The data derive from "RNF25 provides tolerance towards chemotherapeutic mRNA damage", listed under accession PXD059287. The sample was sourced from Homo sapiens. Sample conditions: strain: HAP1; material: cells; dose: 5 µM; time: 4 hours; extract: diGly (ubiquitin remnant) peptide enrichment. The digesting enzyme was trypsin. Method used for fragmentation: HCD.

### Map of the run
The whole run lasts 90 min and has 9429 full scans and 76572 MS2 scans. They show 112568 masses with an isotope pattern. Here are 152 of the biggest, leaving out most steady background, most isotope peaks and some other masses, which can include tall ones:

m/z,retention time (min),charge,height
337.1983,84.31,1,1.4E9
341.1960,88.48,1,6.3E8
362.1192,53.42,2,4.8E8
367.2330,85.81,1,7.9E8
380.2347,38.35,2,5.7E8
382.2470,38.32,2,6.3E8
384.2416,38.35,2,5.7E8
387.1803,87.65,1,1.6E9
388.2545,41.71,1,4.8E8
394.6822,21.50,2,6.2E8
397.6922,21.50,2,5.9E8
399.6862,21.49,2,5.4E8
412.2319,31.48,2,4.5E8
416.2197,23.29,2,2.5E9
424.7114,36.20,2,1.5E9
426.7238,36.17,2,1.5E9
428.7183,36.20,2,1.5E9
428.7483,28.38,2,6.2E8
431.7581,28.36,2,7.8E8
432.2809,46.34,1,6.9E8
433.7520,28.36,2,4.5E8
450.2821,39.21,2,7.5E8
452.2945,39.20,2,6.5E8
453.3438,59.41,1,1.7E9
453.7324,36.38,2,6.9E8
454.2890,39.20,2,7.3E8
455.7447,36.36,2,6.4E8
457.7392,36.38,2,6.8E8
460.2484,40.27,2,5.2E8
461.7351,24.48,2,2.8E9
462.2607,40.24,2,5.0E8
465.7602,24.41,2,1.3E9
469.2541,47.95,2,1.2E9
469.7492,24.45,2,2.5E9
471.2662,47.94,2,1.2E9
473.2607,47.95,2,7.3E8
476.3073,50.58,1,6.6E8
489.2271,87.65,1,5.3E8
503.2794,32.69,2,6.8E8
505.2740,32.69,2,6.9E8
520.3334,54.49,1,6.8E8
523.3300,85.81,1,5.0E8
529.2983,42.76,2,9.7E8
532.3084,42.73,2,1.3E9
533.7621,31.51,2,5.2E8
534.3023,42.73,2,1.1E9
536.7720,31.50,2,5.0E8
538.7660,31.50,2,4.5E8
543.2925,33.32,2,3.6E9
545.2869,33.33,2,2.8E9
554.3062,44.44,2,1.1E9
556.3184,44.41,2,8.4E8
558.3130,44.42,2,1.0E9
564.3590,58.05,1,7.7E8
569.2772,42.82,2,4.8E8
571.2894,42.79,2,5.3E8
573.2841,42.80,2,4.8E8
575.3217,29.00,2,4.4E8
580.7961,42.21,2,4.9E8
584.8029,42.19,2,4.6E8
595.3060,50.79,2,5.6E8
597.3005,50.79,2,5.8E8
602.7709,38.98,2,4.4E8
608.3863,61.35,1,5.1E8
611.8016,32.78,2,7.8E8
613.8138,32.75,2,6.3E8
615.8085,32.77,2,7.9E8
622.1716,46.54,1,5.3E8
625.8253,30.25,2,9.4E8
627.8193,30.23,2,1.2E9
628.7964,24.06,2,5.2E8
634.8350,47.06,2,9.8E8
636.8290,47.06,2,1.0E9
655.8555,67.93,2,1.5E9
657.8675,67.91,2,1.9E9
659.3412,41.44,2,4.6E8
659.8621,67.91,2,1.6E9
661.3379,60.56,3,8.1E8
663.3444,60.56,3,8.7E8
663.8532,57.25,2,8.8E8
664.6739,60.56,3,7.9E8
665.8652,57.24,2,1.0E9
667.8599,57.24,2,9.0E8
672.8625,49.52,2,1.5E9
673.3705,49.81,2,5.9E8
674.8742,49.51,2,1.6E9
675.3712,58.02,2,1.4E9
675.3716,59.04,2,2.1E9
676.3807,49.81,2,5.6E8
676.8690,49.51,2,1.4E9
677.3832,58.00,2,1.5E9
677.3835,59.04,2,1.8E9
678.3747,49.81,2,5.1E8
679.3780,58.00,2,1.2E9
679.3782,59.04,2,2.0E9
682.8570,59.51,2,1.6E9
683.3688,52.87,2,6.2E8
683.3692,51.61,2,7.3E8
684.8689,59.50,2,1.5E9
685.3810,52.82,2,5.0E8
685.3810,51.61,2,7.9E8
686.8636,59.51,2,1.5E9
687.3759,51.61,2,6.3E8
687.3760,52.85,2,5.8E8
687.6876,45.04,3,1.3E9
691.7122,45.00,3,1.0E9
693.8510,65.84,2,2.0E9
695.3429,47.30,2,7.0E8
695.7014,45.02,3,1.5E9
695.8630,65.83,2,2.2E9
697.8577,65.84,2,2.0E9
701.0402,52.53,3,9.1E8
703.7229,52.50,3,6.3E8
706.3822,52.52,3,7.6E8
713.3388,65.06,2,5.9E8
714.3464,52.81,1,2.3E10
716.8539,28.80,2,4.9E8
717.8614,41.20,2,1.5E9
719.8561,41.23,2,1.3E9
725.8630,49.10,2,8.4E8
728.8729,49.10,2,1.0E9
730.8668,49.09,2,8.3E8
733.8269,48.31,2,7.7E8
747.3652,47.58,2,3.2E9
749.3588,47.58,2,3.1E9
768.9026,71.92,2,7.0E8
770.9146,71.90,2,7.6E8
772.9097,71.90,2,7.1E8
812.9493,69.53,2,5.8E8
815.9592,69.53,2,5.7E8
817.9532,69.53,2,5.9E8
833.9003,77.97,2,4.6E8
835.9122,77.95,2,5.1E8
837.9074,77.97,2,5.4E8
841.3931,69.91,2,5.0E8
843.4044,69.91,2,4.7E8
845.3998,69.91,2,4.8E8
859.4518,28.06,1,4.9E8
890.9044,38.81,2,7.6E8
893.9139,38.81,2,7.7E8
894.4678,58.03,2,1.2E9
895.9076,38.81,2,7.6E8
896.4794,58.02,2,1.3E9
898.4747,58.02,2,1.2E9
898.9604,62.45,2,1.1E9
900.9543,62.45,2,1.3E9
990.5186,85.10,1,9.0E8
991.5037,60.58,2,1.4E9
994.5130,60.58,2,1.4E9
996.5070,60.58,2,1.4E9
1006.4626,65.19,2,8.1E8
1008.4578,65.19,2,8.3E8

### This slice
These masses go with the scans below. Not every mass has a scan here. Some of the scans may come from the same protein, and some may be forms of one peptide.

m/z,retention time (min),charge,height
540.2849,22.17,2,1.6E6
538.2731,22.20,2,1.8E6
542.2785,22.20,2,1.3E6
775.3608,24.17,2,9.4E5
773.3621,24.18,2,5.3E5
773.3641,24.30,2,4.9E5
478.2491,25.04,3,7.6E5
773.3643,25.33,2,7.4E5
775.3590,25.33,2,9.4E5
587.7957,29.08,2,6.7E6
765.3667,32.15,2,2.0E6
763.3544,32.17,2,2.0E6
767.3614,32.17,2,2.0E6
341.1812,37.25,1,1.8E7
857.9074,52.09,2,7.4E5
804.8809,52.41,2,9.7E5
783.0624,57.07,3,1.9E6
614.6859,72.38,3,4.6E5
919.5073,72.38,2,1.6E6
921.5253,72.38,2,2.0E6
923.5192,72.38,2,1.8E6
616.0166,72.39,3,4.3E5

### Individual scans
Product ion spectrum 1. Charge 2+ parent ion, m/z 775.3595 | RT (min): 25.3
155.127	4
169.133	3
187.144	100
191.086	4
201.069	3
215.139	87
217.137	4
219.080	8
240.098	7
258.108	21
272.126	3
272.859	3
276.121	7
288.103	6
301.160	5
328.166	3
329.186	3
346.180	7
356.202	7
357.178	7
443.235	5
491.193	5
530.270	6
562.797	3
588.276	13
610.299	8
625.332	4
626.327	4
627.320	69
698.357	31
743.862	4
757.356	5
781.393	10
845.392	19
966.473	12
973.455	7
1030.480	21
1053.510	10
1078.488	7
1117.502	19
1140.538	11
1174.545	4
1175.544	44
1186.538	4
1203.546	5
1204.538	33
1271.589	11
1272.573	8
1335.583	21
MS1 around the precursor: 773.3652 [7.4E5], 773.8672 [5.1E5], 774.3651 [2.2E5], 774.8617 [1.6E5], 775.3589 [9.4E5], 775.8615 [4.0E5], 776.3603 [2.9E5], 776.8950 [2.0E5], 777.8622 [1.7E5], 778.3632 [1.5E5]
Peptide: TLMSSGQM[Oxidation]APSSSNK[Label:13C(6)15N(2)] (very strong)
From: Proteasome adapter and scaffold protein ECM29 (ECPAS, Q5VYK3)
Fragment annotation:
155.127	4	y(1)
169.133	3	?
187.144	100	a(2)
191.086	4	MS-CO internal
201.069	3	MS-H2O internal
215.139	87	b(2)
217.137	4	?
219.080	8	MS internal
240.098	7	?
258.108	21	?
272.126	3	PSS internal
272.859	3	?
276.121	7	?
288.103	6	?
301.160	5	?
328.166	3	b(3)-H2O
329.186	3	?
346.180	7	b(3)
356.202	7	y(3)
357.178	7	?
443.235	5	y(4)
491.193	5	?
530.270	6	y(5)
562.797	3	?
588.276	13	?
610.299	8	y(6)-NH3
625.332	4	?
626.327	4	?
627.320	69	y(6)
698.357	31	y(7)
743.862	4	?
757.356	5	?
781.393	10	y(8)-CH4SO
845.392	19	y(8)
966.473	12	y(10)-CH4SO
973.455	7	y(9)
1030.480	21	y(10)
1053.510	10	y(11)-CH4SO
1078.488	7	?
1117.502	19	y(11)
1140.538	11	y(12)-CH4SO
1174.545	4	?
1175.544	44	?
1186.538	4	y(12)-H2O
1203.546	5	?
1204.538	33	y(12)
1271.589	11	?
1272.573	8	?
1335.583	21	y(13)

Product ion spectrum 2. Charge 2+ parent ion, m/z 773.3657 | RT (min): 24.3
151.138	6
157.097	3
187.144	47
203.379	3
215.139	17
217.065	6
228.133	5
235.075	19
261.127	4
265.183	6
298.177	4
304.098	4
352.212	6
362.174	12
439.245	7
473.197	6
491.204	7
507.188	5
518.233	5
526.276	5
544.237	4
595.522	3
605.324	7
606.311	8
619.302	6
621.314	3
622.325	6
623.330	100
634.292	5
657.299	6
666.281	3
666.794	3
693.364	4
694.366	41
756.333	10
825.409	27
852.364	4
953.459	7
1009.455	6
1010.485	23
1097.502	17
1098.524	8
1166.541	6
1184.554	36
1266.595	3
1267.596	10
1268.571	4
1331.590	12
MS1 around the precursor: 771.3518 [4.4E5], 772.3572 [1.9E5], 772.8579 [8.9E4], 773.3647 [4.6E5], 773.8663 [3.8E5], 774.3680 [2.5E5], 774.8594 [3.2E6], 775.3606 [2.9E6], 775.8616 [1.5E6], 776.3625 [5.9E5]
Compared with scan 1, the neutral mass is about 3.99 Da lighter. The peaks in common include scan 1's b(2). Shifted by that mass: that scan's y(1) to 151.138, y(3) to 352.212, y(4) to 439.245, y(5) to 526.276, y(6) to 623.330.
Peptide: TLM[Oxidation]SSGQMAPSSSNK[Label:2H(4)] (very strong)
From: Proteasome adapter and scaffold protein ECM29 (ECPAS, Q5VYK3)
Fragment annotation:
151.138	6	y(1)
157.097	3	?
187.144	47	a(2)
203.379	3	?
215.139	17	b(2)
217.065	6	M[Oxidation]S-H2O internal
228.133	5	?
235.075	19	M[Oxidation]S internal
261.127	4	LM[Oxidation] internal
265.183	6	y(2)
298.177	4	b(3)-CH4SO
304.098	4	?
352.212	6	y(3)
362.174	12	b(3)
439.245	7	y(4)
473.197	6	PSSSN internal
491.204	7	?
507.188	5	?
518.233	5	b(5)-H2O
526.276	5	y(5)
544.237	4	?
595.522	3	?
605.324	7	y(6)-H2O
606.311	8	y(6)-NH3
619.302	6	?
621.314	3	?
622.325	6	?
623.330	100	y(6)
634.292	5	?
657.299	6	y(13)-H2O 2+
666.281	3	?
666.794	3	?
693.364	4	?
694.366	41	y(7)
756.333	10	?
825.409	27	y(8)
852.364	4	b(8)
953.459	7	y(9)
1009.455	6	?
1010.485	23	y(10)
1097.502	17	y(11)
1098.524	8	?
1166.541	6	y(12)-H2O
1184.554	36	y(12)
1266.595	3	?
1267.596	10	y(13)-CH4SO
1268.571	4	?
1331.590	12	y(13)

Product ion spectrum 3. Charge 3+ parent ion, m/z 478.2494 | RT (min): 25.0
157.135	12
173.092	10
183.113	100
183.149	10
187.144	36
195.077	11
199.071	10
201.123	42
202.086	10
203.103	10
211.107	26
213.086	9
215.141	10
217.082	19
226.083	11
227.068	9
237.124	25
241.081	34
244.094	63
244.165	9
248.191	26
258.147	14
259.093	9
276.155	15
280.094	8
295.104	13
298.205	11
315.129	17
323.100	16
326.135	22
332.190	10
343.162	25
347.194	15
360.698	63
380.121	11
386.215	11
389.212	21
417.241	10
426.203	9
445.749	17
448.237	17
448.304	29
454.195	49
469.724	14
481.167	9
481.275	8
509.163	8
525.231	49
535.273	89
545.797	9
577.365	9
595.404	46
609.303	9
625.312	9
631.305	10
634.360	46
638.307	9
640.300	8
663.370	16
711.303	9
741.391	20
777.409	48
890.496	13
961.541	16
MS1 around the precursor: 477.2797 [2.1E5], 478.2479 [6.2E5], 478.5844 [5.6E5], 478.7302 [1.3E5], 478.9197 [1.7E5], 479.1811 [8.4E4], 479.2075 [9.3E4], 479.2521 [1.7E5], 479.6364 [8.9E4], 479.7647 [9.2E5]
Peptide: EVDQAIK[GG]STAEK (very strong)
From: Thioredoxin-like protein 4B (TXNL4B, Q9NX01)
Fragment annotation:
157.135	12	?
173.092	10	?
183.113	100	?
183.149	10	?
187.144	36	?
195.077	11	?
199.071	10	?
201.123	42	a(2)
202.086	10	?
203.103	10	?
211.107	26	b(2)-H2O
213.086	9	?
215.141	10	?
217.082	19	?
226.083	11	?
227.068	9	?
237.124	25	?
241.081	34	?
244.094	63	?
244.165	9	?
248.191	26	?
258.147	14	y(2)-H2O
259.093	9	?
276.155	15	y(2)
280.094	8	?
295.104	13	?
298.205	11	?
315.129	17	DQA internal
323.100	16	?
326.135	22	b(3)-H2O
332.190	10	?
343.162	25	VDQ internal
347.194	15	y(3)
360.698	63	?
380.121	11	?
386.215	11	?
389.212	21	y(6) 2+
417.241	10	?
426.203	9	?
445.749	17	y(7) 2+
448.237	17	y(4)
448.304	29	?
454.195	49	b(4)-H2O
469.724	14	?
481.167	9	?
481.275	8	y(8) 2+
509.163	8	?
525.231	49	b(5)-H2O
535.273	89	y(5)
545.797	9	?
577.365	9	?
595.404	46	?
609.303	9	?
625.312	9	?
631.305	10	?
634.360	46	?
638.307	9	b(6)-H2O
640.300	8	?
663.370	16	?
711.303	9	?
741.391	20	?
777.409	48	y(6)
890.496	13	y(7)
961.541	16	y(8)

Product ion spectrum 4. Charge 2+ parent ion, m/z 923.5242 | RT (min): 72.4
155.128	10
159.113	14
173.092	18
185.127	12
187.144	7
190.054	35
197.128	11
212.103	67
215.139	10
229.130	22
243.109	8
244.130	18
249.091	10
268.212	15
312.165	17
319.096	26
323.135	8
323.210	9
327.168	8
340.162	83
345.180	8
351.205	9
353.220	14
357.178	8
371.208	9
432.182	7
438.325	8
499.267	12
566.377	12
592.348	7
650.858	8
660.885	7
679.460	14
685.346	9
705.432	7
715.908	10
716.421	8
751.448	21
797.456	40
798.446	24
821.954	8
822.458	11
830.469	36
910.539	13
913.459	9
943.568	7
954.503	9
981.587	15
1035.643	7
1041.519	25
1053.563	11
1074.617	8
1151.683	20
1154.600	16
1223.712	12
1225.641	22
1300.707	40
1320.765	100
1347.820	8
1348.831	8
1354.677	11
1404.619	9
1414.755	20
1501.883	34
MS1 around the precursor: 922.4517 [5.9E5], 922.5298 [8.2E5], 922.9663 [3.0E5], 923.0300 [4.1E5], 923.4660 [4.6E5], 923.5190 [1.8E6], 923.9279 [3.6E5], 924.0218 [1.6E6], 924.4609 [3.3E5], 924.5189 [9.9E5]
Peptide: SVPNQPSTNEILQAVLK[Label:13C(6)15N(2)] (strong)
From: Proteasome adapter and scaffold protein ECM29 (ECPAS, Q5VYK3)
Fragment annotation:
155.128	10	y(1)
159.113	14	a(2)
173.092	18	?
185.127	12	?
187.144	7	?
190.054	35	?
197.128	11	?
212.103	67	?
215.139	10	?
229.130	22	?
243.109	8	?
244.130	18	?
249.091	10	?
268.212	15	y(2)
312.165	17	?
319.096	26	?
323.135	8	?
323.210	9	?
327.168	8	?
340.162	83	PNQ internal
345.180	8	?
351.205	9	?
353.220	14	?
357.178	8	NEI internal
371.208	9	?
432.182	7	?
438.325	8	?
499.267	12	?
566.377	12	y(5)
592.348	7	?
650.858	8	?
660.885	7	y(12) 2+
679.460	14	y(6)
685.346	9	?
705.432	7	?
715.908	10	y(13)-H2O 2+
716.421	8	?
751.448	21	?
797.456	40	?
798.446	24	?
821.954	8	y(15)-NH3 2+
822.458	11	y(15)-NH3 2+ 13C
830.469	36	y(15) 2+
910.539	13	?
913.459	9	?
943.568	7	?
954.503	9	?
981.587	15	?
1035.643	7	y(9)
1041.519	25	?
1053.563	11	?
1074.617	8	?
1151.683	20	?
1154.600	16	?
1223.712	12	y(11)
1225.641	22	?
1300.707	40	?
1320.765	100	y(12)
1347.820	8	?
1348.831	8	?
1354.677	11	?
1404.619	9	?
1414.755	20	?
1501.883	34	?

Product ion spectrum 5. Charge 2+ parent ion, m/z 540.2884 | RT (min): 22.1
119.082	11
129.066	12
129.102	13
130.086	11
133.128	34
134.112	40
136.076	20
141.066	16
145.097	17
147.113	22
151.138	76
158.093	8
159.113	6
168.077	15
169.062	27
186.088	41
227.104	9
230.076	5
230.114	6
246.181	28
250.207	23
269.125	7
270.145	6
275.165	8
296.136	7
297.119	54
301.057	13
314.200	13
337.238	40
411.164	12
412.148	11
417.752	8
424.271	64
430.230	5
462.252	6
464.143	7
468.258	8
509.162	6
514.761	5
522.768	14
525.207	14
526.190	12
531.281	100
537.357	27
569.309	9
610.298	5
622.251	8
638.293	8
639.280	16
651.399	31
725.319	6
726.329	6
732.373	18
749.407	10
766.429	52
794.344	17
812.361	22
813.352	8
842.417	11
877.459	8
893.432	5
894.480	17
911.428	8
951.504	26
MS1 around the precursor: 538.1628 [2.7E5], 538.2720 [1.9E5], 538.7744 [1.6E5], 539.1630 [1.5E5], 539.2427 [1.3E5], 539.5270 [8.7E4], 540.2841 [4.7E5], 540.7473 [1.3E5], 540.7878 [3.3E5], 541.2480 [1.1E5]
Peptide: QGQDNLSSVK[Label:2H(4)] (very strong)
From: Endoplasmic reticulum resident protein 29 (ERP29, P30040)
Fragment annotation:
119.082	11	?
129.066	12	?
129.102	13	?
130.086	11	?
133.128	34	y(1)-H2O
134.112	40	y(1)-NH3
136.076	20	?
141.066	16	?
145.097	17	?
147.113	22	?
151.138	76	y(1)
158.093	8	a(2)
159.113	6	?
168.077	15	b(2)-H2O
169.062	27	b(2)-NH3
186.088	41	b(2)
227.104	9	?
230.076	5	DN internal
230.114	6	?
246.181	28	?
250.207	23	y(2)
269.125	7	?
270.145	6	?
275.165	8	?
296.136	7	b(3)-H2O
297.119	54	b(3)-NH3
301.057	13	?
314.200	13	?
337.238	40	y(3)
411.164	12	b(4)-H2O
412.148	11	b(4)-NH3
417.752	8	?
424.271	64	y(4)
430.230	5	?
462.252	6	?
464.143	7	?
468.258	8	?
509.162	6	?
514.761	5	?
522.768	14	?
525.207	14	b(5)-H2O
526.190	12	b(5)-NH3
531.281	100	p-H2O 2+
537.357	27	y(5)
569.309	9	?
610.298	5	?
622.251	8	?
638.293	8	b(6)-H2O
639.280	16	b(6)-NH3
651.399	31	y(6)
725.319	6	b(7)-H2O
726.329	6	?
732.373	18	?
749.407	10	y(7)-NH3
766.429	52	y(7)
794.344	17	?
812.361	22	b(8)-H2O
813.352	8	?
842.417	11	?
877.459	8	y(8)-NH3
893.432	5	?
894.480	17	y(8)
911.428	8	b(9)-H2O
951.504	26	y(9)

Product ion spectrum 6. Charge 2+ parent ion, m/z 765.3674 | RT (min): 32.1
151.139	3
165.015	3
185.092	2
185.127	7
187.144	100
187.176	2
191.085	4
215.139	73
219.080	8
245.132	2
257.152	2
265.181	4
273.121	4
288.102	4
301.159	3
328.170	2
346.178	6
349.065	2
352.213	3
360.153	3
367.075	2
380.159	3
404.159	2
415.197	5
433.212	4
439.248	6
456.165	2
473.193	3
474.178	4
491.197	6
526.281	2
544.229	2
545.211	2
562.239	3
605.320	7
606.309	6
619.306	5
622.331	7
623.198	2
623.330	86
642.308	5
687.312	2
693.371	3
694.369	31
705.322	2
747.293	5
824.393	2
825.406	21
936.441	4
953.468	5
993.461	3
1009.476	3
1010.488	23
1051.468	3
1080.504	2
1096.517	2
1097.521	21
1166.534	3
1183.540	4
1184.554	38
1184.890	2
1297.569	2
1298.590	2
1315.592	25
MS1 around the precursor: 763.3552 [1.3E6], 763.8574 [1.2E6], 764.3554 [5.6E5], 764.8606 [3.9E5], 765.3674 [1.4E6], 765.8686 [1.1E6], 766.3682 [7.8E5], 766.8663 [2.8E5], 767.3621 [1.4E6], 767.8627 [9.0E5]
Against scan 2, the neutral mass is about 16.00 Da lighter. Recurring here: that scan's y(5), y(6), y(7), y(8), y(9), y(10), y(11) and y(12). Shifted by that mass: that scan's b(3) to 346.178, y(13) to 1315.592.
Peptide: TLMSSGQMAPSSSNK[Label:2H(4)] (very strong)
From: Proteasome adapter and scaffold protein ECM29 (ECPAS, Q5VYK3)
Fragment annotation:
151.139	3	y(1)
165.015	3	?
185.092	2	PS internal
185.127	7	?
187.144	100	a(2)
187.176	2	?
191.085	4	MS-CO internal
215.139	73	b(2)
219.080	8	MS internal
245.132	2	LM internal
257.152	2	?
265.181	4	y(2)
273.121	4	SGQ internal
288.102	4	?
301.159	3	?
328.170	2	b(3)-H2O
346.178	6	b(3)
349.065	2	?
352.213	3	y(3)
360.153	3	SSGQ internal
367.075	2	?
380.159	3	?
404.159	2	SGQM internal
415.197	5	b(4)-H2O
433.212	4	b(4)
439.248	6	y(4)
456.165	2	?
473.193	3	?
474.178	4	?
491.197	6	?
526.281	2	y(5)
544.229	2	?
545.211	2	?
562.239	3	?
605.320	7	y(6)-H2O
606.309	6	y(6)-NH3
619.306	5	?
622.331	7	?
623.198	2	?
623.330	86	y(6)
642.308	5	?
687.312	2	b(7)-H2O
693.371	3	?
694.369	31	y(7)
705.322	2	b(7)
747.293	5	?
824.393	2	?
825.406	21	y(8)
936.441	4	y(9)-NH3
953.468	5	y(9)
993.461	3	y(10)-NH3
1009.476	3	?
1010.488	23	y(10)
1051.468	3	?
1080.504	2	y(11)-NH3
1096.517	2	?
1097.521	21	y(11)
1166.534	3	y(12)-H2O
1183.540	4	?
1184.554	38	y(12)
1184.890	2	?
1297.569	2	?
1298.590	2	?
1315.592	25	y(13)

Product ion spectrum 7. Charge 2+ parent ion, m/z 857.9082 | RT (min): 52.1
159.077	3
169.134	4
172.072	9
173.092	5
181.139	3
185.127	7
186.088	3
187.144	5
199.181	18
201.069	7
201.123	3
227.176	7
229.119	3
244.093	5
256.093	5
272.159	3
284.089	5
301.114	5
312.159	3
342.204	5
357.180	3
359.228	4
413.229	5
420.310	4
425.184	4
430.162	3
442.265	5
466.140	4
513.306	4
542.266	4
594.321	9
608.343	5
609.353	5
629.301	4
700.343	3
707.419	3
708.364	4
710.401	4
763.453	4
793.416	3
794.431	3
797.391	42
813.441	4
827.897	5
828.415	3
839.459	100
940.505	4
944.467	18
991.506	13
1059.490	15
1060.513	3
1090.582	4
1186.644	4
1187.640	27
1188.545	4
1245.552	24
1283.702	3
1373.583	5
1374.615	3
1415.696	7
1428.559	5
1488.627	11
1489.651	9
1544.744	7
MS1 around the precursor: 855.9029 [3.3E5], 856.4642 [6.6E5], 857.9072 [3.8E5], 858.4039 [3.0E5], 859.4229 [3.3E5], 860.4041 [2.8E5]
Peptide: ILDQGEDFPASEMTR[Label:13C(6)] (very strong)
From: Endoplasmic reticulum resident protein 29 (ERP29, P30040)
Fragment annotation:
159.077	3	?
169.134	4	?
172.072	9	?
173.092	5	?
181.139	3	y(1)
185.127	7	?
186.088	3	?
187.144	5	?
199.181	18	a(2)
201.069	7	?
201.123	3	?
227.176	7	b(2)
229.119	3	?
244.093	5	?
256.093	5	?
272.159	3	?
284.089	5	?
301.114	5	DQG internal
312.159	3	?
342.204	5	b(3)
357.180	3	LDQ internal
359.228	4	?
413.229	5	y(3)
420.310	4	?
425.184	4	?
430.162	3	?
442.265	5	?
466.140	4	?
513.306	4	?
542.266	4	y(4)
594.321	9	?
608.343	5	?
609.353	5	?
629.301	4	y(5)
700.343	3	y(6)
707.419	3	?
708.364	4	?
710.401	4	?
763.453	4	?
793.416	3	?
794.431	3	?
797.391	42	y(7)
813.441	4	?
827.897	5	?
828.415	3	?
839.459	100	?
940.505	4	?
944.467	18	y(8)
991.506	13	?
1059.490	15	y(9)
1060.513	3	?
1090.582	4	?
1186.644	4	?
1187.640	27	?
1188.545	4	y(10)
1245.552	24	y(11)
1283.702	3	?
1373.583	5	y(12)
1374.615	3	?
1415.696	7	?
1428.559	5	?
1488.627	11	y(13)
1489.651	9	?
1544.744	7	?

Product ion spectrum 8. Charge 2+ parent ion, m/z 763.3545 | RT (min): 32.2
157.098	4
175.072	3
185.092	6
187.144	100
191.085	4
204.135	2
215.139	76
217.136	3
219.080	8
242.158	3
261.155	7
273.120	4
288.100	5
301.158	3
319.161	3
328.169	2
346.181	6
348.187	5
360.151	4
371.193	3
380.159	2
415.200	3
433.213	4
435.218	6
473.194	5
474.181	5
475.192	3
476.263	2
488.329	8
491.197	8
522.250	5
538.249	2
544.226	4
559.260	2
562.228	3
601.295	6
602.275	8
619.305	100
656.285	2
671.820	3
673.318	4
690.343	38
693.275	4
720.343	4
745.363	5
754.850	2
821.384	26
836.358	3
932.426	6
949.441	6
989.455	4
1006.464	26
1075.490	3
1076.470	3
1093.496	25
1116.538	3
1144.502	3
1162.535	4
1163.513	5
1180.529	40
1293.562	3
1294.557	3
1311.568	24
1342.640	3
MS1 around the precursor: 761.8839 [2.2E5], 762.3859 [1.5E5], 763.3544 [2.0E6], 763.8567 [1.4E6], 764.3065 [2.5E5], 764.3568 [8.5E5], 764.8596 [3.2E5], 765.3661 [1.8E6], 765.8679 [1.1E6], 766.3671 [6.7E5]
Against scan 6, the neutral mass is about 4.03 Da lighter. The peaks in common include that scan's b(2), b(3) and b(4). Shifted by that mass: that scan's y(2) to 261.155, y(3) to 348.187, y(4) to 435.218, y(5) to 522.250, y(6) to 619.305.
Peptide: TLMSSGQMAPSSSNK (very strong)
From: Proteasome adapter and scaffold protein ECM29 (ECPAS, Q5VYK3)
Fragment annotation:
157.098	4	PS-CO internal
175.072	3	SS internal
185.092	6	PS internal
187.144	100	a(2)
191.085	4	MS-CO internal
204.135	2	?
215.139	76	b(2)
217.136	3	?
219.080	8	MS internal
242.158	3	?
261.155	7	y(2)
273.120	4	SGQ internal
288.100	5	?
301.158	3	?
319.161	3	?
328.169	2	b(3)-H2O
346.181	6	b(3)
348.187	5	y(3)
360.151	4	SSGQ internal
371.193	3	?
380.159	2	?
415.200	3	b(4)-H2O
433.213	4	b(4)
435.218	6	y(4)
473.194	5	?
474.181	5	?
475.192	3	?
476.263	2	?
488.329	8	?
491.197	8	?
522.250	5	y(5)
538.249	2	y(11)-H2O 2+
544.226	4	?
559.260	2	b(6)-H2O
562.228	3	?
601.295	6	y(6)-H2O
602.275	8	y(6)-NH3
619.305	100	y(6)
656.285	2	y(13) 2+
671.820	3	?
673.318	4	y(7)-NH3
690.343	38	y(7)
693.275	4	?
720.343	4	?
745.363	5	?
754.850	2	?
821.384	26	y(8)
836.358	3	b(8)
932.426	6	?
949.441	6	y(9)
989.455	4	?
1006.464	26	y(10)
1075.490	3	y(11)-H2O
1076.470	3	y(11)-NH3
1093.496	25	y(11)
1116.538	3	?
1144.502	3	?
1162.535	4	?
1163.513	5	y(12)-NH3
1180.529	40	y(12)
1293.562	3	y(13)-H2O
1294.557	3	y(13)-H2O 13C
1311.568	24	y(13)
1342.640	3	?

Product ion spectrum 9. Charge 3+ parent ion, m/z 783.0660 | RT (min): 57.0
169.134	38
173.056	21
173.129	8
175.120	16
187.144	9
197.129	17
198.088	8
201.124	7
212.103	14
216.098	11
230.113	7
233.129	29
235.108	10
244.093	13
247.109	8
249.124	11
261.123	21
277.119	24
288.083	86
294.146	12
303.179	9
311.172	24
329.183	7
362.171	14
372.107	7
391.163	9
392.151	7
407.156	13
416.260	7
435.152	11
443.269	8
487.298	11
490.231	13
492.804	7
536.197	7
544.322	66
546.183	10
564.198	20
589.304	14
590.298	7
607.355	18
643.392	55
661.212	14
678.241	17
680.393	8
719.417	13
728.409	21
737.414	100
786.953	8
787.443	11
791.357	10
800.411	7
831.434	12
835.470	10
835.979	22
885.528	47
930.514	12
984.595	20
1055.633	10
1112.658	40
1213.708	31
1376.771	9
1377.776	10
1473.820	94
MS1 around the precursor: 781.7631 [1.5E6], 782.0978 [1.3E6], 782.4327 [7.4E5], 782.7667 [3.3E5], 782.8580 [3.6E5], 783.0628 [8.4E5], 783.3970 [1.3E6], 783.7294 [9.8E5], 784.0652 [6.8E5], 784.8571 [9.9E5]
Peptide: DGDFENPVPYTGAVK[GG]VGAIQR (very strong)
From: Endoplasmic reticulum resident protein 29 (ERP29, P30040)
Fragment annotation:
169.134	38	PV-CO internal
173.056	21	b(2)
173.129	8	?
175.120	16	y(1)
187.144	9	?
197.129	17	PV internal
198.088	8	?
201.124	7	?
212.103	14	NP internal
216.098	11	EN-CO internal
230.113	7	TGA internal
233.129	29	PY-CO internal
235.108	10	?
244.093	13	EN internal
247.109	8	?
249.124	11	FE-CO internal
261.123	21	PY internal
277.119	24	FE internal
288.083	86	b(3)
294.146	12	?
303.179	9	y(2)
311.172	24	NPV internal
329.183	7	TGAV internal
362.171	14	PYT internal
372.107	7	?
391.163	9	FEN internal
392.151	7	?
407.156	13	a(4)
416.260	7	y(3)
435.152	11	b(4)
443.269	8	y(7) 2+
487.298	11	y(4)
490.231	13	PYTGA internal
492.804	7	y(8) 2+
536.197	7	a(5)
544.322	66	y(5)
546.183	10	b(5)-H2O
564.198	20	b(5)
589.304	14	PYTGAV internal
590.298	7	?
607.355	18	y(11) 2+
643.392	55	y(6)
661.212	14	b(6)-NH3
678.241	17	b(6)
680.393	8	?
719.417	13	?
728.409	21	y(13)-H2O 2+
737.414	100	y(13) 2+
786.953	8	y(14) 2+
787.443	11	?
791.357	10	?
800.411	7	?
831.434	12	?
835.470	10	y(15) 2+
835.979	22	?
885.528	47	y(7)
930.514	12	?
984.595	20	y(8)
1055.633	10	y(9)
1112.658	40	y(10)
1213.708	31	y(11)
1376.771	9	y(12)
1377.776	10	y(12) 13C
1473.820	94	y(13)

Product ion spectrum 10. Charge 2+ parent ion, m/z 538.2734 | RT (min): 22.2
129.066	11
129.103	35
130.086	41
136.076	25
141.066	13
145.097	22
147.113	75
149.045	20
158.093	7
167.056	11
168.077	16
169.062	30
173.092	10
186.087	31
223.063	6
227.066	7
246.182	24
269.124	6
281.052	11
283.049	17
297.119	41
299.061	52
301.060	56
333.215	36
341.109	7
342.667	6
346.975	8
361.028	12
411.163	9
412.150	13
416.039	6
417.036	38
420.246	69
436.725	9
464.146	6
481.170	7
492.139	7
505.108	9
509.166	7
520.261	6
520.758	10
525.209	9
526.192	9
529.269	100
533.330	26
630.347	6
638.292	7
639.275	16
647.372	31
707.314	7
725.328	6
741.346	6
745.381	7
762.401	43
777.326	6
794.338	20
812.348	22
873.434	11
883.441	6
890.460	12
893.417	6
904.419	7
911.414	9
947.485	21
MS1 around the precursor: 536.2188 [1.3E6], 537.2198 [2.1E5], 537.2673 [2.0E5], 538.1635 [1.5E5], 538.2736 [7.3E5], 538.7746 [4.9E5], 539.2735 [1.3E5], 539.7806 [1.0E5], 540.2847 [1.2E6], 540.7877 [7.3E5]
Compared with scan 5, this peptide measures about 4.03 Da lighter. Recurring here: scan 5's b(2). Shifted by that mass: that scan's y(1) to 147.113, y(2) to 246.182, y(3) to 333.215, y(4) to 420.246, y(5) to 533.330.
Peptide: QGQDNLSSVK (very strong)
From: Endoplasmic reticulum resident protein 29 (ERP29, P30040)
Fragment annotation:
129.066	11	?
129.103	35	y(1)-H2O
130.086	41	y(1)-NH3
136.076	25	?
141.066	13	?
145.097	22	?
147.113	75	y(1)
149.045	20	?
158.093	7	a(2)
167.056	11	?
168.077	16	b(2)-H2O
169.062	30	b(2)-NH3
173.092	10	?
186.087	31	b(2)
223.063	6	?
227.066	7	?
246.182	24	y(2)
269.124	6	?
281.052	11	?
283.049	17	?
297.119	41	b(3)-NH3
299.061	52	?
301.060	56	?
333.215	36	y(3)
341.109	7	?
342.667	6	?
346.975	8	?
361.028	12	?
411.163	9	b(4)-H2O
412.150	13	b(4)-NH3
416.039	6	?
417.036	38	?
420.246	69	y(4)
436.725	9	y(8)-H2O 2+
464.146	6	?
481.170	7	?
492.139	7	?
505.108	9	?
509.166	7	?
520.261	6	?
520.758	10	?
525.209	9	b(5)-H2O
526.192	9	b(5)-NH3
529.269	100	p-H2O 2+
533.330	26	y(5)
630.347	6	y(6)-NH3
638.292	7	b(6)-H2O
639.275	16	b(6)-NH3
647.372	31	y(6)
707.314	7	?
725.328	6	b(7)-H2O
741.346	6	?
745.381	7	y(7)-NH3
762.401	43	y(7)
777.326	6	?
794.338	20	?
812.348	22	b(8)-H2O
873.434	11	y(8)-NH3
883.441	6	?
890.460	12	y(8)
893.417	6	?
904.419	7	?
911.414	9	?
947.485	21	y(9)

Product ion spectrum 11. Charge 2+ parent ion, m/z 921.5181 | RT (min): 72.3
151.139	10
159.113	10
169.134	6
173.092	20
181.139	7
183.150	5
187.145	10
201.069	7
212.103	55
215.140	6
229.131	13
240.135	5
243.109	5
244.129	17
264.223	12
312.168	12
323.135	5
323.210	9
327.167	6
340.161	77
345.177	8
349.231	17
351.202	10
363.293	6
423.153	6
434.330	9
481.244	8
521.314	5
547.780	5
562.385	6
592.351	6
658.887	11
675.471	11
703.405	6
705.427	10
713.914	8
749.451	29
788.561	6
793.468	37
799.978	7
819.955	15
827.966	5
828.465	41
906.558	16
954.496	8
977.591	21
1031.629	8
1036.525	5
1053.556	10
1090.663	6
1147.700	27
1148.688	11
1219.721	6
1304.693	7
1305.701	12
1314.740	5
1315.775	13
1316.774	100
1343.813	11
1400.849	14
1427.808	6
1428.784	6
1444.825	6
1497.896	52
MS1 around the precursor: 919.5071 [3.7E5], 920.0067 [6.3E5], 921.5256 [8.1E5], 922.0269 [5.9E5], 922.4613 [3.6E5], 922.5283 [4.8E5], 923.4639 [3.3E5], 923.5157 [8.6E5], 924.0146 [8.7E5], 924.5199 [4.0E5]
Relative to scan 4, this peptide measures about 4.01 Da lighter. Moved by the same mass, divided by the ion's charge: that scan's y(9) to 1031.629, y(11) to 1219.721, y(12) to 1316.774, y(12) 2+ to 658.887, y(15) 2+ to 828.465.
Peptide: SVPNQPSTNEILQAVLK[Label:2H(4)] (very strong)
From: Proteasome adapter and scaffold protein ECM29 (ECPAS, Q5VYK3)
Fragment annotation:
151.139	10	y(1)
159.113	10	a(2)
169.134	6	?
173.092	20	?
181.139	7	?
183.150	5	?
187.145	10	?
201.069	7	?
212.103	55	?
215.140	6	?
229.131	13	?
240.135	5	?
243.109	5	?
244.129	17	?
264.223	12	y(2)
312.168	12	?
323.135	5	?
323.210	9	?
327.167	6	?
340.161	77	PNQ internal
345.177	8	?
349.231	17	?
351.202	10	?
363.293	6	y(3)
423.153	6	?
434.330	9	y(4)
481.244	8	?
521.314	5	?
547.780	5	?
562.385	6	y(5)
592.351	6	?
658.887	11	y(12) 2+
675.471	11	y(6)
703.405	6	?
705.427	10	?
713.914	8	y(13)-H2O 2+
749.451	29	?
788.561	6	y(7)
793.468	37	?
799.978	7	?
819.955	15	y(15)-NH3 2+
827.966	5	?
828.465	41	y(15) 2+
906.558	16	?
954.496	8	?
977.591	21	?
1031.629	8	y(9)
1036.525	5	?
1053.556	10	?
1090.663	6	?
1147.700	27	?
1148.688	11	?
1219.721	6	y(11)
1304.693	7	?
1305.701	12	?
1314.740	5	?
1315.775	13	?
1316.774	100	y(12)
1343.813	11	?
1400.849	14	?
1427.808	6	y(13)-NH3
1428.784	6	?
1444.825	6	y(13)
1497.896	52	?

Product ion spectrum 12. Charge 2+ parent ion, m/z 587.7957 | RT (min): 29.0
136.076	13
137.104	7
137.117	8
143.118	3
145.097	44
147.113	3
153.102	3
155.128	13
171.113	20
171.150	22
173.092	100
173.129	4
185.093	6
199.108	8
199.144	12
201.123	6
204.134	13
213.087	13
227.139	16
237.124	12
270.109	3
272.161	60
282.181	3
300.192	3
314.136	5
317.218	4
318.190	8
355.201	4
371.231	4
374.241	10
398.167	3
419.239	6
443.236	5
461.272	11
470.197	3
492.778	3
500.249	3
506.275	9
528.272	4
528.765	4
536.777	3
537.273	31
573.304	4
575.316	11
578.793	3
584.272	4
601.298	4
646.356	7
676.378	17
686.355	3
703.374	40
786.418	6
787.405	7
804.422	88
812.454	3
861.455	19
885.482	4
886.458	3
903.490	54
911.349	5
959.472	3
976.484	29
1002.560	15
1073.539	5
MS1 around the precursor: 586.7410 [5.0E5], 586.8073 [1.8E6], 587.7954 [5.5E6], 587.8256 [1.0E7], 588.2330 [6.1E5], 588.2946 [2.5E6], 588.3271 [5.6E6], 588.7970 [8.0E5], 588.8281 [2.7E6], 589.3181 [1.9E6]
Peptide: TPDGQGLSTYK[Label:13C(6)15N(2)] (very strong)
From: Proteasome adapter and scaffold protein ECM29 (ECPAS, Q5VYK3)
Fragment annotation:
136.076	13	immonium Y
137.104	7	?
137.117	8	y(1)-H2O
143.118	3	?
145.097	44	?
147.113	3	?
153.102	3	?
155.128	13	y(1)
171.113	20	a(2)
171.150	22	?
173.092	100	?
173.129	4	?
185.093	6	?
199.108	8	b(2)
199.144	12	?
201.123	6	?
204.134	13	?
213.087	13	?
227.139	16	?
237.124	12	?
270.109	3	PDG internal
272.161	60	?
282.181	3	?
300.192	3	?
314.136	5	b(3)
317.218	4	?
318.190	8	y(2)
355.201	4	?
371.231	4	?
374.241	10	?
398.167	3	PDGQ internal
419.239	6	y(3)
443.236	5	?
461.272	11	?
470.197	3	?
492.778	3	?
500.249	3	?
506.275	9	y(4)
528.272	4	y(10)-H2O 2+
528.765	4	y(10)-NH3 2+
536.777	3	?
537.273	31	y(10) 2+
573.304	4	?
575.316	11	?
578.793	3	p-H2O 2+
584.272	4	?
601.298	4	?
646.356	7	?
676.378	17	y(6)
686.355	3	?
703.374	40	?
786.418	6	y(7)-H2O
787.405	7	y(7)-NH3
804.422	88	?
812.454	3	?
861.455	19	y(8)
885.482	4	?
886.458	3	?
903.490	54	?
911.349	5	?
959.472	3	?
976.484	29	y(9)
1002.560	15	?
1073.539	5	y(10)

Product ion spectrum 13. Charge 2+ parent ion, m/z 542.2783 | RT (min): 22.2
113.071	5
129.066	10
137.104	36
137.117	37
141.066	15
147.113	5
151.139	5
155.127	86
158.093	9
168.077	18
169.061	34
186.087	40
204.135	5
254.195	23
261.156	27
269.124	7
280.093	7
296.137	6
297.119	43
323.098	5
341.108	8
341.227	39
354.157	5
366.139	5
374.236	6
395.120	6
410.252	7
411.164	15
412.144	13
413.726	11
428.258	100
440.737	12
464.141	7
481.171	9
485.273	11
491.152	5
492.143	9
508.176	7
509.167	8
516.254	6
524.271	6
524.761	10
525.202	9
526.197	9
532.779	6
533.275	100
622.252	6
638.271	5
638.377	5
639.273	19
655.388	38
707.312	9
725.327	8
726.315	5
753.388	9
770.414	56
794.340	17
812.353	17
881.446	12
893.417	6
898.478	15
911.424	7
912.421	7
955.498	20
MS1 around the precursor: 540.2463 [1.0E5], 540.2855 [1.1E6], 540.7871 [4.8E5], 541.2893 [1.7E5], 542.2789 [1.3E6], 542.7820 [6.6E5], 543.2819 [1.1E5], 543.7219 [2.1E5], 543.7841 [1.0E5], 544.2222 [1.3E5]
Against scan 10, this peptide measures about 8.01 Da heavier. Recurring here: scan 10's b(2). Shifted by that mass: that scan's y(1) to 155.127, y(2) to 254.195, y(3) to 341.227, y(4) to 428.258, y(6) to 655.388.
Peptide: QGQDNLSSVK[Label:13C(6)15N(2)] (very strong)
From: Endoplasmic reticulum resident protein 29 (ERP29, P30040)
Fragment annotation:
113.071	5	?
129.066	10	?
137.104	36	?
137.117	37	y(1)-H2O
141.066	15	?
147.113	5	?
151.139	5	?
155.127	86	y(1)
158.093	9	a(2)
168.077	18	b(2)-H2O
169.061	34	b(2)-NH3
186.087	40	b(2)
204.135	5	?
254.195	23	y(2)
261.156	27	?
269.124	7	?
280.093	7	?
296.137	6	b(3)-H2O
297.119	43	b(3)-NH3
323.098	5	?
341.108	8	?
341.227	39	y(3)
354.157	5	?
366.139	5	?
374.236	6	?
395.120	6	?
410.252	7	y(4)-H2O
411.164	15	b(4)-H2O
412.144	13	b(4)-NH3
413.726	11	?
428.258	100	y(4)
440.737	12	y(8)-H2O 2+
464.141	7	?
481.171	9	?
485.273	11	?
491.152	5	?
492.143	9	?
508.176	7	?
509.167	8	?
516.254	6	?
524.271	6	?
524.761	10	?
525.202	9	b(5)-H2O
526.197	9	?
532.779	6	?
533.275	100	p-H2O 2+
622.252	6	?
638.271	5	?
638.377	5	?
639.273	19	b(6)-NH3
655.388	38	y(6)
707.312	9	?
725.327	8	b(7)-H2O
726.315	5	?
753.388	9	y(7)-NH3
770.414	56	y(7)
794.340	17	?
812.353	17	b(8)-H2O
881.446	12	y(8)-NH3
893.417	6	?
898.478	15	y(8)
911.424	7	b(9)-H2O
912.421	7	b(9)-H2O 13C
955.498	20	y(9)

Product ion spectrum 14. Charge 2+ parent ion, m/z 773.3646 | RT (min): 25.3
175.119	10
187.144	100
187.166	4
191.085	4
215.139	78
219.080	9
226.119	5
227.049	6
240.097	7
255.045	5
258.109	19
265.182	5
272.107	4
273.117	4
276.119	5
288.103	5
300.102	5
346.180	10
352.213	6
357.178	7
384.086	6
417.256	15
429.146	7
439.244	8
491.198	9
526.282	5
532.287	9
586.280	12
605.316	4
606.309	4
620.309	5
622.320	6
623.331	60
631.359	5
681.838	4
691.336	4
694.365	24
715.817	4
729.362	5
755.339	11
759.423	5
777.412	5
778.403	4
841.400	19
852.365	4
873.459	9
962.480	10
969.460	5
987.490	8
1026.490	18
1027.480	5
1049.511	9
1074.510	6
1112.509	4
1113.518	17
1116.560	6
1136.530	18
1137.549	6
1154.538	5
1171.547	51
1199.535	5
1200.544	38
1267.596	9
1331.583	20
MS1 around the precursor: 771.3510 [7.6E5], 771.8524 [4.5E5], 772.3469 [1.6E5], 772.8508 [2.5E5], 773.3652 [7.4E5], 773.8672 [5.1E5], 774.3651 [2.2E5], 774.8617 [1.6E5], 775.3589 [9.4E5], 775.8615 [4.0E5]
Same precursor as scan 2. A modification may sit on another residue here, which would move the fragments between the two sites. The peaks in common include scan 2's b(8), y(2), y(3), y(4), y(5), y(6), y(7) and y(13).
Peptide: TLMSSGQM[Oxidation]APSSSNK[Label:2H(4)] (very strong)
From: Proteasome adapter and scaffold protein ECM29 (ECPAS, Q5VYK3)
Fragment annotation:
175.119	10	?
187.144	100	a(2)
187.166	4	?
191.085	4	MS-CO internal
215.139	78	b(2)
219.080	9	MS internal
226.119	5	?
227.049	6	?
240.097	7	?
255.045	5	?
258.109	19	?
265.182	5	y(2)
272.107	4	?
273.117	4	SGQ internal
276.119	5	?
288.103	5	?
300.102	5	?
346.180	10	b(3)
352.213	6	y(3)
357.178	7	?
384.086	6	?
417.256	15	?
429.146	7	?
439.244	8	y(4)
491.198	9	?
526.282	5	y(5)
532.287	9	?
586.280	12	?
605.316	4	y(6)-H2O
606.309	4	y(6)-NH3
620.309	5	?
622.320	6	?
623.331	60	y(6)
631.359	5	?
681.838	4	?
691.336	4	?
694.365	24	y(7)
715.817	4	?
729.362	5	?
755.339	11	?
759.423	5	?
777.412	5	?
778.403	4	?
841.400	19	y(8)
852.365	4	b(8)
873.459	9	?
962.480	10	y(10)-CH4SO
969.460	5	y(9)
987.490	8	?
1026.490	18	y(10)
1027.480	5	?
1049.511	9	y(11)-CH4SO
1074.510	6	?
1112.509	4	?
1113.518	17	y(11)
1116.560	6	?
1136.530	18	?
1137.549	6	?
1154.538	5	?
1171.547	51	?
1199.535	5	?
1200.544	38	y(12)
1267.596	9	y(13)-CH4SO
1331.583	20	y(13)

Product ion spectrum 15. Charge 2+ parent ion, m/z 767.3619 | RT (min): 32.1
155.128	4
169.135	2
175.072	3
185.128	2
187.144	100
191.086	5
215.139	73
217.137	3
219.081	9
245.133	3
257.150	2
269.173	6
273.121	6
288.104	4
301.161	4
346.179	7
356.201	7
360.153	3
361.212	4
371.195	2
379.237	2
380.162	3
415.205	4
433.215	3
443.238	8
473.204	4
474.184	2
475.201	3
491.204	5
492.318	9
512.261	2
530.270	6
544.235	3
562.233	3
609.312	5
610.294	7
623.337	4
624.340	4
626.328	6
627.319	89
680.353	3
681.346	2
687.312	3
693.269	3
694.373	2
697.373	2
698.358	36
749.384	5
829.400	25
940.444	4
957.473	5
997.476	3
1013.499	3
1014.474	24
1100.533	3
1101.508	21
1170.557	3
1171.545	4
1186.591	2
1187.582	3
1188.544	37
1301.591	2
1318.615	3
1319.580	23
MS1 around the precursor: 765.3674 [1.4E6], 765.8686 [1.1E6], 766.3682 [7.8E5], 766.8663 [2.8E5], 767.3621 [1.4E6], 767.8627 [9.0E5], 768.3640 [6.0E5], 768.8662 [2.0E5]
Compared with scan 8, the neutral mass is about 8.01 Da heavier. Recurring here: scan 8's b(2), b(3) and b(4). Shifted by that mass: scan 8's y(2) to 269.173, y(3) to 356.201, y(4) to 443.238, y(5) to 530.270, y(6) to 627.319.
Peptide: TLMSSGQMAPSSSNK[Label:13C(6)15N(2)] (very strong)
From: Proteasome adapter and scaffold protein ECM29 (ECPAS, Q5VYK3)
Fragment annotation:
155.128	4	y(1)
169.135	2	?
175.072	3	SS internal
185.128	2	?
187.144	100	a(2)
191.086	5	MS-CO internal
215.139	73	b(2)
217.137	3	LM-CO internal
219.081	9	MS internal
245.133	3	LM internal
257.150	2	?
269.173	6	y(2)
273.121	6	SGQ internal
288.104	4	?
301.161	4	?
346.179	7	b(3)
356.201	7	y(3)
360.153	3	SSGQ internal
361.212	4	?
371.195	2	?
379.237	2	?
380.162	3	?
415.205	4	y(8) 2+
433.215	3	b(4)
443.238	8	y(4)
473.204	4	PSSSN internal
474.184	2	?
475.201	3	?
491.204	5	?
492.318	9	?
512.261	2	y(5)-H2O
530.270	6	y(5)
544.235	3	?
562.233	3	?
609.312	5	y(6)-H2O
610.294	7	y(6)-NH3
623.337	4	?
624.340	4	?
626.328	6	?
627.319	89	y(6)
680.353	3	y(7)-H2O
681.346	2	?
687.312	3	b(7)-H2O
693.269	3	?
694.373	2	?
697.373	2	?
698.358	36	y(7)
749.384	5	?
829.400	25	y(8)
940.444	4	y(9)-NH3
957.473	5	y(9)
997.476	3	?
1013.499	3	?
1014.474	24	y(10)
1100.533	3	?
1101.508	21	y(11)
1170.557	3	?
1171.545	4	?
1186.591	2	?
1187.582	3	?
1188.544	37	y(12)
1301.591	2	y(13)-H2O
1318.615	3	?
1319.580	23	y(13)

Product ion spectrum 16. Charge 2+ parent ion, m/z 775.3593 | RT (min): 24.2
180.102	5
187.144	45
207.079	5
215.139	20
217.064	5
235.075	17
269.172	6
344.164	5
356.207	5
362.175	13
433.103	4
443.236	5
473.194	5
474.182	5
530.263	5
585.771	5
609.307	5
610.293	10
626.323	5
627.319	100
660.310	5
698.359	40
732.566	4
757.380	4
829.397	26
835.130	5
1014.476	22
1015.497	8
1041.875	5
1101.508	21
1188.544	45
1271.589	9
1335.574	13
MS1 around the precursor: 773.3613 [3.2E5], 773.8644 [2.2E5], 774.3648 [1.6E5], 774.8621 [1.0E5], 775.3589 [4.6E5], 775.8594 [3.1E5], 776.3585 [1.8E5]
The same precursor as scan 1. A modification may sit on another residue here, which would move the fragments between the two sites. The peaks in common include that scan's b(2), y(3), y(4), y(5), y(6), y(7) and y(13).
Peptide: TLM[Oxidation]SSGQMAPSSSNK[Label:13C(6)15N(2)] (very strong)
From: Proteasome adapter and scaffold protein ECM29 (ECPAS, Q5VYK3)
Fragment annotation:
180.102	5	?
187.144	45	a(2)
207.079	5	M[Oxidation]S-CO internal
215.139	20	b(2)
217.064	5	M[Oxidation]S-H2O internal
235.075	17	M[Oxidation]S internal
269.172	6	y(2)
344.164	5	b(3)-H2O
356.207	5	y(3)
362.175	13	b(3)
433.103	4	?
443.236	5	y(4)
473.194	5	?
474.182	5	?
530.263	5	y(5)
585.771	5	y(12)-H2O 2+
609.307	5	y(6)-H2O
610.293	10	y(6)-NH3
626.323	5	?
627.319	100	y(6)
660.310	5	?
698.359	40	y(7)
732.566	4	?
757.380	4	?
829.397	26	y(8)
835.130	5	?
1014.476	22	y(10)
1015.497	8	?
1041.875	5	?
1101.508	21	y(11)
1188.544	45	y(12)
1271.589	9	?
1335.574	13	y(13)

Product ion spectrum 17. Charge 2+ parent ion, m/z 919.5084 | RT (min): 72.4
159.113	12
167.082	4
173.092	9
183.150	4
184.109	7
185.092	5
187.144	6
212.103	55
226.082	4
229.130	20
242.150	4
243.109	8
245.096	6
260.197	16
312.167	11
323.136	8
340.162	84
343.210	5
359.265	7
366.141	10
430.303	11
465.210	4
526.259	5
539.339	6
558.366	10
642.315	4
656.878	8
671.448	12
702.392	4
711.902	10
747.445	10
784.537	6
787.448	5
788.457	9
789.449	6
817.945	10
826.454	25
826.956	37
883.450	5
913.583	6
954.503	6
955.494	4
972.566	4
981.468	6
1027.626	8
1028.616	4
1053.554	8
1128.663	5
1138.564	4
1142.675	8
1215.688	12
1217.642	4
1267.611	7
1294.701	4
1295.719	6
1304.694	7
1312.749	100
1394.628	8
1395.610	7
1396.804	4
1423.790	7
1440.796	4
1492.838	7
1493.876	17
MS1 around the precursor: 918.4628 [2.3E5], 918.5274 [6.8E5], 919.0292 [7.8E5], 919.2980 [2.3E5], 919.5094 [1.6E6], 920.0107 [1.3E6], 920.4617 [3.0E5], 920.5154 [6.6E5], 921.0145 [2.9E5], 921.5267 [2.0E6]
Against scan 11, the neutral mass is about 4.02 Da lighter. Moved by the same mass: scan 11's y(2) to 260.197, y(3) to 359.265, y(4) to 430.303, y(5) to 558.366, y(6) to 671.448.
Peptide: SVPNQPSTNEILQAVLK (very strong)
From: Proteasome adapter and scaffold protein ECM29 (ECPAS, Q5VYK3)
Fragment annotation:
159.113	12	a(2)
167.082	4	?
173.092	9	?
183.150	4	?
184.109	7	?
185.092	5	?
187.144	6	?
212.103	55	?
226.082	4	?
229.130	20	?
242.150	4	?
243.109	8	?
245.096	6	?
260.197	16	y(2)
312.167	11	?
323.136	8	?
340.162	84	PNQ internal
343.210	5	?
359.265	7	y(3)
366.141	10	?
430.303	11	y(4)
465.210	4	?
526.259	5	b(5)
539.339	6	?
558.366	10	y(5)
642.315	4	PSTNEI internal
656.878	8	y(12) 2+
671.448	12	y(6)
702.392	4	?
711.902	10	y(13)-H2O 2+
747.445	10	?
784.537	6	y(7)
787.448	5	?
788.457	9	?
789.449	6	?
817.945	10	y(15)-NH3 2+
826.454	25	y(15) 2+
826.956	37	y(15) 2+ 13C
883.450	5	?
913.583	6	y(8)
954.503	6	?
955.494	4	?
972.566	4	?
981.468	6	?
1027.626	8	y(9)
1028.616	4	?
1053.554	8	?
1128.663	5	y(10)
1138.564	4	?
1142.675	8	?
1215.688	12	y(11)
1217.642	4	?
1267.611	7	?
1294.701	4	?
1295.719	6	y(12)-NH3
1304.694	7	?
1312.749	100	y(12)
1394.628	8	?
1395.610	7	?
1396.804	4	?
1423.790	7	y(13)-NH3
1440.796	4	y(13)
1492.838	7	?
1493.876	17	?

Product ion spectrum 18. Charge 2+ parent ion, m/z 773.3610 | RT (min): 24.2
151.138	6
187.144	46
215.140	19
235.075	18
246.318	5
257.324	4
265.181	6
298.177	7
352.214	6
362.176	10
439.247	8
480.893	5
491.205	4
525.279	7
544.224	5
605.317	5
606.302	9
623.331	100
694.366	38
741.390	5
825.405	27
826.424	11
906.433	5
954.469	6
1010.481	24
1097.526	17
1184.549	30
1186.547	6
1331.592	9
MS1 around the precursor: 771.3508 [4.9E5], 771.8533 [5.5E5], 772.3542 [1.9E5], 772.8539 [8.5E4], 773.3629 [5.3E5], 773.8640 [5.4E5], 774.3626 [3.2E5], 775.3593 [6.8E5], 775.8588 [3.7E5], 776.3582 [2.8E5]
Same precursor as scan 14. A modification may sit on another residue here, which would move the fragments between the two sites. Recurring here: scan 14's b(2), y(2), y(3), y(4), y(6), y(7) and y(13).
Peptide: TLM[Oxidation]SSGQMAPSSSNK[Label:2H(4)] (very strong)
From: Proteasome adapter and scaffold protein ECM29 (ECPAS, Q5VYK3)
Fragment annotation:
151.138	6	y(1)
187.144	46	a(2)
215.140	19	b(2)
235.075	18	M[Oxidation]S internal
246.318	5	?
257.324	4	?
265.181	6	y(2)
298.177	7	b(3)-CH4SO
352.214	6	y(3)
362.176	10	b(3)
439.247	8	y(4)
480.893	5	?
491.205	4	?
525.279	7	?
544.224	5	?
605.317	5	y(6)-H2O
606.302	9	y(6)-NH3
623.331	100	y(6)
694.366	38	y(7)
741.390	5	?
825.405	27	y(8)
826.424	11	?
906.433	5	?
954.469	6	?
1010.481	24	y(10)
1097.526	17	y(11)
1184.549	30	y(12)
1186.547	6	?
1331.592	9	y(13)

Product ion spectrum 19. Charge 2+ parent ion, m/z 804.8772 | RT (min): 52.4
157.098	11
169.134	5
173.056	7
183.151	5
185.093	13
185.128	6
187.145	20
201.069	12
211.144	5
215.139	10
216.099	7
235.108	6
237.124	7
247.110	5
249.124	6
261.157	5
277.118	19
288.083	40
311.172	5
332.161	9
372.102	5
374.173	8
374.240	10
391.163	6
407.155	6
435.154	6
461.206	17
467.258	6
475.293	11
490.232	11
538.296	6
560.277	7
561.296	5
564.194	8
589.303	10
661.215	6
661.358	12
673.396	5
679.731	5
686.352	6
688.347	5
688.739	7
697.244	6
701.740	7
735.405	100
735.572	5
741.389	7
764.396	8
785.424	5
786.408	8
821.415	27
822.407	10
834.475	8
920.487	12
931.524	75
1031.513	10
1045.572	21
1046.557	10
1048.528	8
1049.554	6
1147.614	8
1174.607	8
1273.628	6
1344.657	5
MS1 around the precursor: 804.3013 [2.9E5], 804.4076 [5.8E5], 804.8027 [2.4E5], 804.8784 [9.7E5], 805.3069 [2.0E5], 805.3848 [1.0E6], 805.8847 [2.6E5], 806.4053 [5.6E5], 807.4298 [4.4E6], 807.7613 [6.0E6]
Relative to scan 9, this peptide measures about 738.44 Da lighter. Shared peaks include scan 9's b(2), b(3), b(4) and b(5).
Peptide: DGDFENPVPYTGAVK (very strong)
From: Endoplasmic reticulum resident protein 29 (ERP29, P30040)
Fragment annotation:
157.098	11	?
169.134	5	?
173.056	7	b(2)
183.151	5	?
185.093	13	?
185.128	6	?
187.145	20	?
201.069	12	?
211.144	5	?
215.139	10	?
216.099	7	?
235.108	6	?
237.124	7	?
247.110	5	?
249.124	6	FE-CO internal
261.157	5	?
277.118	19	FE internal
288.083	40	b(3)
311.172	5	NPV internal
332.161	9	?
372.102	5	?
374.173	8	?
374.240	10	y(4)
391.163	6	FEN internal
407.155	6	a(4)
435.154	6	b(4)
461.206	17	?
467.258	6	?
475.293	11	y(5)
490.232	11	PYTGA internal
538.296	6	?
560.277	7	?
561.296	5	?
564.194	8	b(5)
589.303	10	PYTGAV internal
661.215	6	b(6)-NH3
661.358	12	?
673.396	5	?
679.731	5	?
686.352	6	?
688.347	5	?
688.739	7	?
697.244	6	?
701.740	7	?
735.405	100	y(7)
735.572	5	?
741.389	7	?
764.396	8	?
785.424	5	?
786.408	8	?
821.415	27	?
822.407	10	?
834.475	8	y(8)
920.487	12	?
931.524	75	y(9)
1031.513	10	?
1045.572	21	y(10)
1046.557	10	?
1048.528	8	?
1049.554	6	?
1147.614	8	?
1174.607	8	y(11)
1273.628	6	?
1344.657	5	?

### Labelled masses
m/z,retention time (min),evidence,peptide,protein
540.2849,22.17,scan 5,QGQDNLSSVK[Label:2H(4)],ERP29
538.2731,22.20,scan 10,QGQDNLSSVK,ERP29
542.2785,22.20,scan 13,QGQDNLSSVK[Label:13C(6)15N(2)],ERP29
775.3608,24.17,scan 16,TLM[Oxidation]SSGQMAPSSSNK[Label:13C(6)15N(2)],ECPAS
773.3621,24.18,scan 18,TLM[Oxidation]SSGQMAPSSSNK[Label:2H(4)],ECPAS
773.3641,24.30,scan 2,TLM[Oxidation]SSGQMAPSSSNK[Label:2H(4)],ECPAS
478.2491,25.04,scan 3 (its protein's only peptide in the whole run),EVDQAIK[GG]STAEK,TXNL4B (rests on one peptide)
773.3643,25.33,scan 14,TLMSSGQM[Oxidation]APSSSNK[Label:2H(4)],ECPAS
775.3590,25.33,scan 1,TLMSSGQM[Oxidation]APSSSNK[Label:13C(6)15N(2)],ECPAS
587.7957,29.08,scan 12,TPDGQGLSTYK[Label:13C(6)15N(2)],ECPAS
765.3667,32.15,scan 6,TLMSSGQMAPSSSNK[Label:2H(4)],ECPAS
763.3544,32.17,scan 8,TLMSSGQMAPSSSNK,ECPAS
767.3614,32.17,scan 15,TLMSSGQMAPSSSNK[Label:13C(6)15N(2)],ECPAS
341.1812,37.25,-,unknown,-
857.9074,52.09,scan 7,ILDQGEDFPASEMTR[Label:13C(6)],ERP29
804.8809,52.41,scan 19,DGDFENPVPYTGAVK,ERP29
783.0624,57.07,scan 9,DGDFENPVPYTGAVK[GG]VGAIQR,ERP29
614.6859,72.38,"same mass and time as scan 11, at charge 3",SVPNQPSTNEILQAVLK[Label:2H(4)],ECPAS
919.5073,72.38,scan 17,SVPNQPSTNEILQAVLK,ECPAS
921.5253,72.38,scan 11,SVPNQPSTNEILQAVLK[Label:2H(4)],ECPAS
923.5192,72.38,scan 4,SVPNQPSTNEILQAVLK[Label:13C(6)15N(2)],ECPAS
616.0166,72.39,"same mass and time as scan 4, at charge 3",SVPNQPSTNEILQAVLK[Label:13C(6)15N(2)],ECPAS

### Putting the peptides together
- Scans 1, 2, 4, 6, 8, 11, 12, 14, 15, 16, 17 and 18: 3 peptides of Proteasome adapter and scaffold protein ECM29 (ECPAS, Q5VYK3). These scans cover residues 632-646, 1057-1067 and 1606-1622 of its 1845 residues.
- Scans 5, 7, 9, 10, 13 and 19: 4 peptides of Endoplasmic reticulum resident protein 29 (ERP29, P30040). These scans cover residues 123-143, 183-192 and 209-223 of its 261 residues.